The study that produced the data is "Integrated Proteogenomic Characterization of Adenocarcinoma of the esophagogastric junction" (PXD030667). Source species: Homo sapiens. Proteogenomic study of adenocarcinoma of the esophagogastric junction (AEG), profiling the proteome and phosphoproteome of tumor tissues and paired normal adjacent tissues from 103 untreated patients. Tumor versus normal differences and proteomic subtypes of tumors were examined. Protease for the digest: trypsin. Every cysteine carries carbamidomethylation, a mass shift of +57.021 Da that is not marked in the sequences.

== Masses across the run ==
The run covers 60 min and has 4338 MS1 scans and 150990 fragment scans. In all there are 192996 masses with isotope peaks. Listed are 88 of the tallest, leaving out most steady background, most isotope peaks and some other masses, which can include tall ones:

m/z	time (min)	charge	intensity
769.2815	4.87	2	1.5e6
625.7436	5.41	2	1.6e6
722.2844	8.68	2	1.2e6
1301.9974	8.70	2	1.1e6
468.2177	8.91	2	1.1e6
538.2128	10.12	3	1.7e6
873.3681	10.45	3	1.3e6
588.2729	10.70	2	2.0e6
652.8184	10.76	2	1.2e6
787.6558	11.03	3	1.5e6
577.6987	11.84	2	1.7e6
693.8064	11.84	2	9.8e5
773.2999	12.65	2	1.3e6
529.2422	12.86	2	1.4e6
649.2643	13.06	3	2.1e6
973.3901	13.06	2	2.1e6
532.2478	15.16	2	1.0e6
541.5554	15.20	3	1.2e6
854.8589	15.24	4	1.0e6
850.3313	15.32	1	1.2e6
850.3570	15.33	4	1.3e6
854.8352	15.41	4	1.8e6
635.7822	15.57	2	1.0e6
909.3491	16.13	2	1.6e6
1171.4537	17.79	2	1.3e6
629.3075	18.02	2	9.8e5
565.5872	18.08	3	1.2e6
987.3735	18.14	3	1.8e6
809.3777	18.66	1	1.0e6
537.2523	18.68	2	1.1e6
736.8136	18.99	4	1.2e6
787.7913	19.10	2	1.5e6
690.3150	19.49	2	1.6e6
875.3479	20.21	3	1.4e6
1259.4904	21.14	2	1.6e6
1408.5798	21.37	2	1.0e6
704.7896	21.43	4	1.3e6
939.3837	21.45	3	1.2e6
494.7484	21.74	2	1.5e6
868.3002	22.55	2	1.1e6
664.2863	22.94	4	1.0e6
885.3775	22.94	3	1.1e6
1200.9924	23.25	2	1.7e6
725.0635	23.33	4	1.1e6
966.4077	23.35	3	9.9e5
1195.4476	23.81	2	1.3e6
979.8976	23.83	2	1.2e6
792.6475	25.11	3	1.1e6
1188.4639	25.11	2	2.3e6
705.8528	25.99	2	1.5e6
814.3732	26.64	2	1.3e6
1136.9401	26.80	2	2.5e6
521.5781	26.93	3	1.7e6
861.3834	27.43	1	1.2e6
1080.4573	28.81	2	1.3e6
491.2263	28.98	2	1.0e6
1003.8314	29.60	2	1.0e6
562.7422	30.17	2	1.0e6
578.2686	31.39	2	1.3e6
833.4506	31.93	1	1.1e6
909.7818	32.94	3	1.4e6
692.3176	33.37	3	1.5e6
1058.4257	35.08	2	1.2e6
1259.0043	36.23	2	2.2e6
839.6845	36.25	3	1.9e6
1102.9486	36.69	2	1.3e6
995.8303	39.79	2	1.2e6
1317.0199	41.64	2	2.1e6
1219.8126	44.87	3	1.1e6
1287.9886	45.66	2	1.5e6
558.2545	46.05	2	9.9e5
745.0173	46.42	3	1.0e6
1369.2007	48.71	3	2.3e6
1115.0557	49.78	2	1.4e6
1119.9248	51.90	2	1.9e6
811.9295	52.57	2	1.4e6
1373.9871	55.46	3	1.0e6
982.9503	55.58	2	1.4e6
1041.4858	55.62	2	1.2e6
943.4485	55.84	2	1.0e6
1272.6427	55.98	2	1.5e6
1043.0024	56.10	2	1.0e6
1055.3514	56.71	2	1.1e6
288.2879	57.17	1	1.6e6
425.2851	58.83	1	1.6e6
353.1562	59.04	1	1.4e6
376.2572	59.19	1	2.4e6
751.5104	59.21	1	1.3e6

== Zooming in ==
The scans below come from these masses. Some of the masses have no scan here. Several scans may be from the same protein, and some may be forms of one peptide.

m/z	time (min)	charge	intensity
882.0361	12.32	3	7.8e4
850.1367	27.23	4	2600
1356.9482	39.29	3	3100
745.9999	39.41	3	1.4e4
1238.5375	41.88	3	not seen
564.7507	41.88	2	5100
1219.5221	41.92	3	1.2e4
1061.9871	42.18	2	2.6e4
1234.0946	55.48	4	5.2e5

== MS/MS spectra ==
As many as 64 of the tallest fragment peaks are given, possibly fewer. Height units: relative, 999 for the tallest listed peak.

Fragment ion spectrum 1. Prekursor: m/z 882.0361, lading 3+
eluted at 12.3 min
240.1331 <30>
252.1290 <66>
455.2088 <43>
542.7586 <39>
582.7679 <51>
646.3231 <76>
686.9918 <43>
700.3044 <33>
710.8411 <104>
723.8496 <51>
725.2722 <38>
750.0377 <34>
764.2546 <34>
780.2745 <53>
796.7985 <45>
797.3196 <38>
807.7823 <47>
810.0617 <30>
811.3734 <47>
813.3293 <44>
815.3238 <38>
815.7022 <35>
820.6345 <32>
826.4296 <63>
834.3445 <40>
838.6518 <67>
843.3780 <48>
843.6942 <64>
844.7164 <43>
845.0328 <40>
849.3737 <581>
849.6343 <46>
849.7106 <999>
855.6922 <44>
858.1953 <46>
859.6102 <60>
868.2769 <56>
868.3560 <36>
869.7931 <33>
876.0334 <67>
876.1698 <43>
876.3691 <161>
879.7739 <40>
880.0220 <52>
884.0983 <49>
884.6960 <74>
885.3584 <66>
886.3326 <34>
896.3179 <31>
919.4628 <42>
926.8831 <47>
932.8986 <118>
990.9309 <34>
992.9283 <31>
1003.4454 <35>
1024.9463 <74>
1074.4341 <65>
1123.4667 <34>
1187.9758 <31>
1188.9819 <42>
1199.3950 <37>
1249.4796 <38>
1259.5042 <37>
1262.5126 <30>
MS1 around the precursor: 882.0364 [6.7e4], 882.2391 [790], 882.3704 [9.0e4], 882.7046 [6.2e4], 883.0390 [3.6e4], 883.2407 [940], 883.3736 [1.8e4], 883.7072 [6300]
Identified fragments: 834.3445 [y17(2+)], 926.8831 [y20(2+) +GGA], 849.3737 [b8], 1123.4667 [b24(2+)], 797.3196 [y16-NH3(2+)], 1074.4341 [b12-NH3], 876.0334 [p-H2O(3+)], 876.3691 [p-NH3(3+)]
Rank 1: MSCVARSGGAGGGACGFRSGAGSFGS(+79.97)R (confidence 20%); MSCVARSGGAGGGACGFRSGAGS(+79.97)FGSR (confidence 20%); MSCVARSGGAGGGACGFRS(+79.97)GAGSFGSR (confidence 10%)
Localization is not certain.

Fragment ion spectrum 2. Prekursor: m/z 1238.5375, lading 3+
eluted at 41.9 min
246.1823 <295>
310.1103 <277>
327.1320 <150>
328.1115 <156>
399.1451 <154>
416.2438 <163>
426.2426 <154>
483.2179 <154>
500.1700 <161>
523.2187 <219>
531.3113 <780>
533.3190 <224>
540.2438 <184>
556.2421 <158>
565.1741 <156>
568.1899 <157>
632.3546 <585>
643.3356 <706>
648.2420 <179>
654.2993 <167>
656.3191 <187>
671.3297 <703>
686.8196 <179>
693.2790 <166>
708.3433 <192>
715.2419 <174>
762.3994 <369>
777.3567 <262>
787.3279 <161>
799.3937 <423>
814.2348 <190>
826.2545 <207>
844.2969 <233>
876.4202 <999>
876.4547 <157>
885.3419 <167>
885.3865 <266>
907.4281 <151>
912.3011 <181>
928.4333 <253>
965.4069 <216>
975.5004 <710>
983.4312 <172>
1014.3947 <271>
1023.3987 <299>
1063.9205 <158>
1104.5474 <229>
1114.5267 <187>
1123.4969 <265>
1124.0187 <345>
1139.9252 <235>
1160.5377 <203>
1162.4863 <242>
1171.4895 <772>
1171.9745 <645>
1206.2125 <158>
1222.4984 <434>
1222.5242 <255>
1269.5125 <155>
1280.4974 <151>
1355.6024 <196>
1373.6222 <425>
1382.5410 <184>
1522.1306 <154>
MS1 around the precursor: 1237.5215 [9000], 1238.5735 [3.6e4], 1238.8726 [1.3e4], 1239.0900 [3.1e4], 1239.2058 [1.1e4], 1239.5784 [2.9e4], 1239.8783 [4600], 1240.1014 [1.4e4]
Identified fragments: 246.1823 [y2 +VK], 531.3113 [y5 +GVE], 632.3546 [y6 +T], 876.4202 [y8 +DE], 975.5004 [y9 +V], 1104.5474 [y10 +E], 1171.4895 [y20(2+)], 1522.1306 [y26(2+)], 671.3297 [b7], 799.3937 [b8 +Q], 928.4333 [b9 +E], 885.3419 [y15-H2O(2+)], 1014.3947 [y17-NH3(2+)], 1063.9205 [y18-NH3(2+)], 1162.4863 [y20-H2O(2+)], 540.2438 [b6-H2O], 654.2993 [b7-NH3], 1355.6024 [b13-NH3], 643.3356 [a7]
Rank 1: GEAVSNIQENTQTPTVQEES(+79.97)EEEEVDETGVEVK (confidence 80%); GEAVSNIQENTQTPT(+79.97)VQEESEEEEVDETGVEVK (confidence 5%)
Localization is not certain.

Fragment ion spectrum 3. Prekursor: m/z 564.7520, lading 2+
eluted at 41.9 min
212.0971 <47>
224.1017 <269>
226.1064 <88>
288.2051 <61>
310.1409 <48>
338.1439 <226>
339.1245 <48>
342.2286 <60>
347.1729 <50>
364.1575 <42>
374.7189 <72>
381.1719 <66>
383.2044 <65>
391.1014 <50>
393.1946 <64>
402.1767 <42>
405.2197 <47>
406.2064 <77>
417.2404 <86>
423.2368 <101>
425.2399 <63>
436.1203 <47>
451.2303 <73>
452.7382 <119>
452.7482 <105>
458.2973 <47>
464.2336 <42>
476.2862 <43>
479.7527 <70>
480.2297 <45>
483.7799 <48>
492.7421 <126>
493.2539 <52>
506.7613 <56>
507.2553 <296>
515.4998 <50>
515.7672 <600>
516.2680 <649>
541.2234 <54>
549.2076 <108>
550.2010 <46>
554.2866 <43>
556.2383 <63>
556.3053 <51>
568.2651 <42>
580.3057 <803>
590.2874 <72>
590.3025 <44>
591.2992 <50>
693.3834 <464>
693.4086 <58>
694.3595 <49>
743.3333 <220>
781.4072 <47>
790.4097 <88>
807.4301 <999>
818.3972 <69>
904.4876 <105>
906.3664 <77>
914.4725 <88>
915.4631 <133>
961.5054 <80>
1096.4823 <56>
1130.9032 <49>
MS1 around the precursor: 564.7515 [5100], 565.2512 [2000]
Identified fragments: 288.2051 [y2 +LR], 417.2404 [y3 +E], 580.3057 [y4 +Y], 693.3834 [y5 +I], 807.4301 [y6 +N], 904.4876 [y7 +P], 452.7482 [y7(2+)], 961.5054 [y8 +G], 436.1203 [b4], 549.2076 [b5 +I], 790.4097 [y6-NH3], 224.1017 [b3-H3PO4], 338.1439 [b4-H3PO4], 451.2303 [b5-H3PO4], 743.3333 [b7-H3PO4], 515.7672 [p-H3PO4(2+)], 556.2383 [p-NH3(2+)], 516.2680 [p-H3PO4(2+) isotope]
Rank 1: S(+79.97)GPNIYELR (confidence 99%)

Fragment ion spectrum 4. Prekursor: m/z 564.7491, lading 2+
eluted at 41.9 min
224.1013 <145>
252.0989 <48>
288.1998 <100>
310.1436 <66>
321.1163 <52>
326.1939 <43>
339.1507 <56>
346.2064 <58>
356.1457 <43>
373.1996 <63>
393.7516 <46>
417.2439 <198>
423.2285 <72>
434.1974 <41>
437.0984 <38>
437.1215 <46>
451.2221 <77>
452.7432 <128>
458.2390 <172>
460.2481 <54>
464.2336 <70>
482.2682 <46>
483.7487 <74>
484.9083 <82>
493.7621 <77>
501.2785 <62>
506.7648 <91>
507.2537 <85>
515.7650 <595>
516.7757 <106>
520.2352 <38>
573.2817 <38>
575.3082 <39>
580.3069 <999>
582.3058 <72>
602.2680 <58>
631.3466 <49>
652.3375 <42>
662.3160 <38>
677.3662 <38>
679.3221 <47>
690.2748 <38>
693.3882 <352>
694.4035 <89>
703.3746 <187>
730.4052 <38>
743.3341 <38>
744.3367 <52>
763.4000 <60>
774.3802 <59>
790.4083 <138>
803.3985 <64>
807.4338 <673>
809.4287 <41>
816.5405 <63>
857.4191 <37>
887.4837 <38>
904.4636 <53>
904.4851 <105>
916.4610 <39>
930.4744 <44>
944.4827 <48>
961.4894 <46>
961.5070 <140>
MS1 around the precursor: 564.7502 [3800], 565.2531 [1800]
The same precursor as scan 3 and at about the same time. Shared peaks include scan 3's y2, y3, y4, y5, y6, y7, y7(2+) and y8.
Identified fragments: 288.1998 [y2 +LR], 417.2439 [y3 +E], 580.3069 [y4 +Y], 693.3882 [y5 +I], 807.4338 [y6 +N], 904.4851 [y7 +P], 452.7432 [y7(2+)], 961.5070 [y8 +G], 790.4083 [y6-NH3], 944.4827 [y8-NH3], 224.1013 [b3-H3PO4], 743.3341 [b7-H3PO4], 515.7650 [p-H3PO4(2+)], 520.2352 [NIYE internal]
Rank 1: S(+79.97)GPNIYELR (confidence 99%)

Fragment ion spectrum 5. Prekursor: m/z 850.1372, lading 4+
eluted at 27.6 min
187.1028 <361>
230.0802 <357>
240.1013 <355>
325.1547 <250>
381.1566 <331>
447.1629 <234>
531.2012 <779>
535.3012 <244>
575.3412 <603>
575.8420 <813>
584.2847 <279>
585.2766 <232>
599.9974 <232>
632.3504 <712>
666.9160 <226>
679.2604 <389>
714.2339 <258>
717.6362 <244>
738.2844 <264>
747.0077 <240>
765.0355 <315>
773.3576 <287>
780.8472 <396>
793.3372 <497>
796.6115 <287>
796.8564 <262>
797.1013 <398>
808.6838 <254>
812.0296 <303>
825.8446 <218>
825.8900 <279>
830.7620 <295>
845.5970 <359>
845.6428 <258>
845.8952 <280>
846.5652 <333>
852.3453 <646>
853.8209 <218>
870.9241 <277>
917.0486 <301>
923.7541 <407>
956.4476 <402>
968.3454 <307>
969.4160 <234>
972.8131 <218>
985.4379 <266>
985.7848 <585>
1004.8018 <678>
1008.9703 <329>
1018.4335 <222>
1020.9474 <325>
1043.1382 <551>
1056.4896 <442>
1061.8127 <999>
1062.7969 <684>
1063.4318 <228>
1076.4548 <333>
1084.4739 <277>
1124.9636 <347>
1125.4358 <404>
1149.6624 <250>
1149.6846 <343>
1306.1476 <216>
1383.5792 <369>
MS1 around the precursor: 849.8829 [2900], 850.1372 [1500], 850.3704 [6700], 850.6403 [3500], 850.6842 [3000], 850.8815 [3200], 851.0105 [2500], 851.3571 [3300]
Identified fragments: 535.3012 [y5], 632.3504 [y6 +P], 1149.6846 [y11], 575.3412 [y11(2+)], 956.4476 [y28(3+)], 1061.8127 [y32(3+)], 796.6115 [y32(4+)], 531.2012 [b6], 1383.5792 [b28(2+)], 1084.4739 [b33(3+)], 845.6428 [p-H2O(4+)], 845.8952 [p-NH3(4+)], 575.8420 [y11(2+) isotope], 796.8564 [y32(4+) isotope], 797.1013 [y32(4+) 2nd isotope]
Rank 1: DVGDGSSTSSAGSGGS(+79.97)PDHHHHVPPPLLPPGPHK (confidence 25%); DVGDGSSTSS(+79.97)AGSGGSPDHHHHVPPPLLPPGPHK (confidence 10%); DVGDGSSTS(+79.97)SAGSGGSPDHHHHVPPPLLPPGPHK (confidence 10%); DVGDGSSTSSAGS(+79.97)GGSPDHHHHVPPPLLPPGPHK (confidence 5%)
Localization is not certain.

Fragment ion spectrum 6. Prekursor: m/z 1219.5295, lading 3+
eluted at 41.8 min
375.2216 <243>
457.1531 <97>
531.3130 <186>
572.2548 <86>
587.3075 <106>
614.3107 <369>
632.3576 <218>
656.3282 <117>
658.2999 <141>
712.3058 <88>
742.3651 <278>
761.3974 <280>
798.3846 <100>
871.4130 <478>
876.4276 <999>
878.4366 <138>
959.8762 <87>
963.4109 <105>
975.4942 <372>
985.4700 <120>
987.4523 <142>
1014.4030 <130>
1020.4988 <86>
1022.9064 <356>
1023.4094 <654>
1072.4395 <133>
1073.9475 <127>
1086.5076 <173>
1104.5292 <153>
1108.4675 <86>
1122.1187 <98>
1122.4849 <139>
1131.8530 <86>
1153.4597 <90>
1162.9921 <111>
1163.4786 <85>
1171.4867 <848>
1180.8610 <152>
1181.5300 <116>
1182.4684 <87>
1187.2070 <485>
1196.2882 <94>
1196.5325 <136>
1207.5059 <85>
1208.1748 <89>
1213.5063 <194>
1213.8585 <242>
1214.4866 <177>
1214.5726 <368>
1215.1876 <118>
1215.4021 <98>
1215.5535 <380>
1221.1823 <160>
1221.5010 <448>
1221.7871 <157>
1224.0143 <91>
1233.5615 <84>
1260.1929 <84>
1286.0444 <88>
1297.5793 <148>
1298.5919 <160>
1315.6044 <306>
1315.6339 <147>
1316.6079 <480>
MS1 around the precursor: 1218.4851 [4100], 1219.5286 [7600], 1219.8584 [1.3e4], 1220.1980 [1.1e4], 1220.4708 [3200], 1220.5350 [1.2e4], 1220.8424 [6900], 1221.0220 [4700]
Identified fragments: 375.2216 [y3 +EVK], 531.3130 [y5 +GV], 632.3576 [y6 +T], 761.3974 [y7 +E], 876.4276 [y8 +D], 975.4942 [y9 +V], 1104.5292 [y10 +E], 1233.5615 [y11 +E], 1022.9064 [y17(2+)], 1072.4395 [y18(2+) +V], 1171.4867 [y20(2+) +PT], 1286.0444 [y22(2+) +QT], 614.3107 [b6], 742.3651 [b7 +Q], 871.4130 [b8 +E], 1086.5076 [b10 +NT], 1214.5726 [b11 +Q], 1315.6044 [b12 +T], 1215.5535 [y11-H2O], 1014.4030 [y17-NH3(2+)], 1122.4849 [y20-H3PO4(2+)], 1196.5325 [b11-H2O], 1297.5793 [b12-H2O], 1298.5919 [b12-NH3], 1213.5063 [p-H2O(3+)], 1213.8585 [p-NH3(3+)], 1023.4094 [y17(2+) isotope], 1316.6079 [b12 isotope]
Rank 1: EAVSNIQENTQTPTVQEES(+79.97)EEEEVDETGVEVK (confidence 98%)

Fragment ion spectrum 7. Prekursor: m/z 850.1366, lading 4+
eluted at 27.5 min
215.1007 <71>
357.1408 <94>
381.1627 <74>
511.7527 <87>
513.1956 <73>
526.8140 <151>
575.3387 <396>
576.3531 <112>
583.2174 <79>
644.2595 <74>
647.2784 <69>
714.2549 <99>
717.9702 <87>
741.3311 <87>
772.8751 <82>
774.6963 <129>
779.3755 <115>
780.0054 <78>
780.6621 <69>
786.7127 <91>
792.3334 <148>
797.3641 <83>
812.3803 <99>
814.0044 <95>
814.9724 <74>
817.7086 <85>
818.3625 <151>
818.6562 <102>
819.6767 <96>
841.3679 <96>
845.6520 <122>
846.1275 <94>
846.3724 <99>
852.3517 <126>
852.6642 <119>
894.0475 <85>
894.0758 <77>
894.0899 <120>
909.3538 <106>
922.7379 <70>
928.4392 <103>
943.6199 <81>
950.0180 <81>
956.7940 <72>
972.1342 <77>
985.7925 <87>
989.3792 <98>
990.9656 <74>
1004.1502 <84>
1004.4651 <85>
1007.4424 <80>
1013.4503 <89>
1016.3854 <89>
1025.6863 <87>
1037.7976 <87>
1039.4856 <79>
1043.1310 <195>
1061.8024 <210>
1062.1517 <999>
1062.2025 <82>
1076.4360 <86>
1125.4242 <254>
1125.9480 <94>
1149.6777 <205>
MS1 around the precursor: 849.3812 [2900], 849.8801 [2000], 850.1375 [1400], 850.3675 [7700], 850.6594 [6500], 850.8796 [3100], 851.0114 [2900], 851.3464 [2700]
Identified fragments: 526.8140 [y10(2+)], 1149.6777 [y11 +P], 575.3387 [y11(2+)], 1004.4651 [y30(3+)], 1061.8024 [y32(3+) +GD], 215.1007 [b2 +DV], 922.7379 [b28(3+)], 513.1956 [b6-H2O], 845.6520 [p-H2O(4+)]
Rank 1: DVGDGSSTSSAGSGGS(+79.97)PDHHHHVPPPLLPPGPHK (confidence 25%); DVGDGS(+79.97)STSSAGSGGSPDHHHHVPPPLLPPGPHK (confidence 10%); DVGDGSSTSS(+79.97)AGSGGSPDHHHHVPPPLLPPGPHK (confidence 5%); DVGDGSSTS(+79.97)SAGSGGSPDHHHHVPPPLLPPGPHK (confidence 5%)
Localization is not certain.

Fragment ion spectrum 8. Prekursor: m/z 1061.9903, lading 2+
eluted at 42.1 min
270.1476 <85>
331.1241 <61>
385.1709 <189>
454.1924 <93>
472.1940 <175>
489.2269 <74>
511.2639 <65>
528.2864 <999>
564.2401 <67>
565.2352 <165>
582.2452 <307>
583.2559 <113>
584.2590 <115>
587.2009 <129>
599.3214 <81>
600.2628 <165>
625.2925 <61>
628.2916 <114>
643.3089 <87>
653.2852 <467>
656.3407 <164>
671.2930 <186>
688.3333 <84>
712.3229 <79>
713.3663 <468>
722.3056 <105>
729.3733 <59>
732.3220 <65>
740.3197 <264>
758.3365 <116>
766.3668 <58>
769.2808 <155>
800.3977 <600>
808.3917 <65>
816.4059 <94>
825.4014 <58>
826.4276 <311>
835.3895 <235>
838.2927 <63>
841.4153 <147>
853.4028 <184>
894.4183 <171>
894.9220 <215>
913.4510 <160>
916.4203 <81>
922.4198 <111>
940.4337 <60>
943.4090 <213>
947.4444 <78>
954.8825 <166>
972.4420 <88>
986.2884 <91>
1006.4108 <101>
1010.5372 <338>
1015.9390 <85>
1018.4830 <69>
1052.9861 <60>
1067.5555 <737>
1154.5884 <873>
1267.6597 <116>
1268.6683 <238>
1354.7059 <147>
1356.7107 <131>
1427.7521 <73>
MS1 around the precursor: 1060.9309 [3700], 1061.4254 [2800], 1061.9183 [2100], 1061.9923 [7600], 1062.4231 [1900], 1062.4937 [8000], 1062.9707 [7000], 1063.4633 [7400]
Identified fragments: 528.2864 [y6], 599.3214 [y7 +A], 656.3407 [y8 +G], 713.3663 [y9 +G], 800.3977 [y10 +S], 1010.5372 [y12 +PL], 1067.5555 [y13 +G], 1154.5884 [y14 +S], 1267.6597 [y15 +L], 1354.7059 [y16 +S], 769.2808 [b7], 511.2639 [y6-NH3], 270.1476 [b3-H3PO4], 385.1709 [b4-H3PO4], 600.2628 [b6-H3PO4], 671.2930 [b7-H3PO4], 758.3365 [b8-H3PO4], 838.2927 [b8-H2O], 1052.9861 [p-H2O(2+)], 331.1241 [DSQ internal]
Rank 1: S(+79.97)SIDSQASLSGPLSGGAPGAGAR (confidence 40%); SSIDS(+79.97)QASLSGPLSGGAPGAGAR (confidence 30%); SS(+79.97)IDSQASLSGPLSGGAPGAGAR (confidence 25%)
Localization is not certain.

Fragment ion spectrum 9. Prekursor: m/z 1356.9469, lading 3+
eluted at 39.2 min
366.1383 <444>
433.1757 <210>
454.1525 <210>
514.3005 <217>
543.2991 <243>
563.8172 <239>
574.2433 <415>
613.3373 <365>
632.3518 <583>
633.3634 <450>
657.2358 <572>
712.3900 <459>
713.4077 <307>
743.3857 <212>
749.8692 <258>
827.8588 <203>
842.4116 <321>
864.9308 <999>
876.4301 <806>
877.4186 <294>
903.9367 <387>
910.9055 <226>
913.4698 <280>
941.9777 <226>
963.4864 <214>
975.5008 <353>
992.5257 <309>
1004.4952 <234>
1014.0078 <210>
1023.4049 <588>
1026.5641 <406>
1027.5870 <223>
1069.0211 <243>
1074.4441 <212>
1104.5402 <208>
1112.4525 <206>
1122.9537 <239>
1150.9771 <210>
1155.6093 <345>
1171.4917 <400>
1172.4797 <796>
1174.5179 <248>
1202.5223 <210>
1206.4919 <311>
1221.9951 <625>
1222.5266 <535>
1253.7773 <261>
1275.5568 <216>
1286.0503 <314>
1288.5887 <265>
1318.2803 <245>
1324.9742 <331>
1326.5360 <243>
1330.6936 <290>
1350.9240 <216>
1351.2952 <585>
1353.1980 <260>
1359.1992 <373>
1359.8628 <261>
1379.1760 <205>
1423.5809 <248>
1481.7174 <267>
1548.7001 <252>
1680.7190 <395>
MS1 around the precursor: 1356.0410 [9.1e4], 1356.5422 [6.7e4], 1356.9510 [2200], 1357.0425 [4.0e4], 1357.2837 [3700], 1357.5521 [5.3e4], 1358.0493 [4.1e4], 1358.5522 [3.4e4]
Relative to scan 6, this peptide measures about 412.25 Da heavier. The peaks in common include that scan's y6, y8, y9, y10, y20(2+) and y22(2+). Moved by the same mass: scan 6's b6 to 1026.5641 (b10 here).
Identified fragments: 632.3518 [y6], 876.4301 [y8 +DE], 975.5008 [y9 +V], 1104.5402 [y10 +E], 1122.9537 [y19(2+)], 1171.4917 [y20(2+) +P], 1221.9951 [y21(2+) +T], 1286.0503 [y22(2+) +Q], 613.3373 [b6], 712.3900 [b7 +V], 913.4698 [b9 +SN], 1026.5641 [b10 +I], 749.8692 [b14(2+)], 963.4864 [b18(2+)], 743.3857 [y7-H2O], 1481.7174 [b14-NH3], 903.9367 [b17-H2O(2+)], 1004.4952 [b19-NH3(2+)], 1350.9240 [p-H2O(3+)], 1351.2952 [p-NH3(3+)]
Rank 1: KVQGEAVSNIQENTQTPTVQEES(+79.97)EEEEVDETGVEVK (confidence 75%); KVQGEAVSNIQENTQTPT(+79.97)VQEESEEEEVDETGVEVK (confidence 10%); KVQGEAVSNIQENTQT(+79.97)PTVQEESEEEEVDETGVEVK (confidence 5%)
Localization is not certain.

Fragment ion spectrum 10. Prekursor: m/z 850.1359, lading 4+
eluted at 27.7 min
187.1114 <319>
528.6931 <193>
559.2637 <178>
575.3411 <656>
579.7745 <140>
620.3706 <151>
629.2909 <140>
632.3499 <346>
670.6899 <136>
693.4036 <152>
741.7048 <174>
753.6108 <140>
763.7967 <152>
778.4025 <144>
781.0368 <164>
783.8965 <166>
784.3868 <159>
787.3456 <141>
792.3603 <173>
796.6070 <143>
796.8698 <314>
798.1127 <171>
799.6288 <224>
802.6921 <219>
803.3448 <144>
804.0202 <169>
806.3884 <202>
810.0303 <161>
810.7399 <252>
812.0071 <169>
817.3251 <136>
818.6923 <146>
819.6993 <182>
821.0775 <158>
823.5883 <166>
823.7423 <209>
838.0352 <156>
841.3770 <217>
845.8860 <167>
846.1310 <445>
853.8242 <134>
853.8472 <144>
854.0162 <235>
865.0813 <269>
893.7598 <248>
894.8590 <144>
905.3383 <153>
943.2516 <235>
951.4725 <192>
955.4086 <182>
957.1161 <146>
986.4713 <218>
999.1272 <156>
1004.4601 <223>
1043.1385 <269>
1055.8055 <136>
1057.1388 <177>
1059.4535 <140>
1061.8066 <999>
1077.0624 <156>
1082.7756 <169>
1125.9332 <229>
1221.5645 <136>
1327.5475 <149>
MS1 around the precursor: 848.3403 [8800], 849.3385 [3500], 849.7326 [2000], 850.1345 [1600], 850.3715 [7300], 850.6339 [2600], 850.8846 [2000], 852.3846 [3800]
Identified fragments: 632.3499 [y6], 575.3411 [y11(2+)], 693.4036 [y13(2+) +HV], 893.7598 [y26(3+)], 1004.4601 [y30(3+)], 1061.8066 [y32(3+) +GD], 796.6070 [y32(4+)], 187.1114 [a2], 845.8860 [p-NH3(4+)], 846.1310 [p-NH3(4+) isotope]
Rank 1: DVGDGSSTSSAGSGGS(+79.97)PDHHHHVPPPLLPPGPHK (confidence 10%); DVGDGS(+79.97)STSSAGSGGSPDHHHHVPPPLLPPGPHK (confidence 10%); DVGDGSS(+79.97)TSSAGSGGSPDHHHHVPPPLLPPGPHK (confidence 10%); DVGDGSSTSS(+79.97)AGSGGSPDHHHHVPPPLLPPGPHK (confidence 10%)
Localization is not certain.

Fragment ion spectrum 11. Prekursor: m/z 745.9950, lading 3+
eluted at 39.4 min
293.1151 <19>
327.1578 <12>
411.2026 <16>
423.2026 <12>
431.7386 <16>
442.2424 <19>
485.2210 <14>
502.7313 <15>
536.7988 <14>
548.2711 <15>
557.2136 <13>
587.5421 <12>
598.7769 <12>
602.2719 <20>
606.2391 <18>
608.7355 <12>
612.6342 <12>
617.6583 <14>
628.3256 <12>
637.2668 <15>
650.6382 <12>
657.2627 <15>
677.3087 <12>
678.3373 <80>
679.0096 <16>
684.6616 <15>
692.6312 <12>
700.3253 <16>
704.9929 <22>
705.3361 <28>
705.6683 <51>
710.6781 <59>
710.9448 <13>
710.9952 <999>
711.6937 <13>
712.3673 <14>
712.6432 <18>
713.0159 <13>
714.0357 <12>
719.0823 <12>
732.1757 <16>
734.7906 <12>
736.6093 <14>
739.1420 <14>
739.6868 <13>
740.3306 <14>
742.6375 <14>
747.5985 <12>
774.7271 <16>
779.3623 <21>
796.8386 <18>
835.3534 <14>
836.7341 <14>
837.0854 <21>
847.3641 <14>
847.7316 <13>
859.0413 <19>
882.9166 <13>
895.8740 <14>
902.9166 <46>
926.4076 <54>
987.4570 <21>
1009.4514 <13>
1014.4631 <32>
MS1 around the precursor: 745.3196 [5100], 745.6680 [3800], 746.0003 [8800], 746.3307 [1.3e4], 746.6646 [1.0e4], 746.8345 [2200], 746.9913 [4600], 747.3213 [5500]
Identified fragments: no ion series assigned
Rank 1: not identified

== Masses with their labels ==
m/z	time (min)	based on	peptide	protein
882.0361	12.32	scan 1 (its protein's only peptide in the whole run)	MSCVARSGGAGGGACGFRSGAGSFGS(+79.97)R (only a guess)	KRT76 (or a close relative), a contaminant, if the peptide is right (rests on one peptide)
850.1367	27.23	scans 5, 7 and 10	DVGDGSSTSSAGSGGS(+79.97)PDHHHHVPPPLLPPGPHK (only a guess)	CCDC85C, if the peptide is right
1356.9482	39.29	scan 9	KVQGEAVSNIQENTQTPTVQEES(+79.97)EEEEVDETGVEVK (site uncertain)	NACA
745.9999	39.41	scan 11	not assigned	-
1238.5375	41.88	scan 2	GEAVSNIQENTQTPTVQEES(+79.97)EEEEVDETGVEVK (site uncertain)	NACA
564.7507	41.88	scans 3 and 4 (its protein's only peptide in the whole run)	S(+79.97)GPNIYELR	NIPSNAP2 (rests on one peptide)
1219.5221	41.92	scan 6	EAVSNIQENTQTPTVQEES(+79.97)EEEEVDETGVEVK	NACA
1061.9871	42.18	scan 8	S(+79.97)SIDSQASLSGPLSGGAPGAGAR (site uncertain)	CCDC85C
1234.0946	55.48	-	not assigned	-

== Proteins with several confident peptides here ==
- Scans 2, 6 and 9: 3 peptides of Nascent polypeptide-associated complex subunit alpha (NACA, Q13765). These scans cover residues 144-179 of its 215 residues.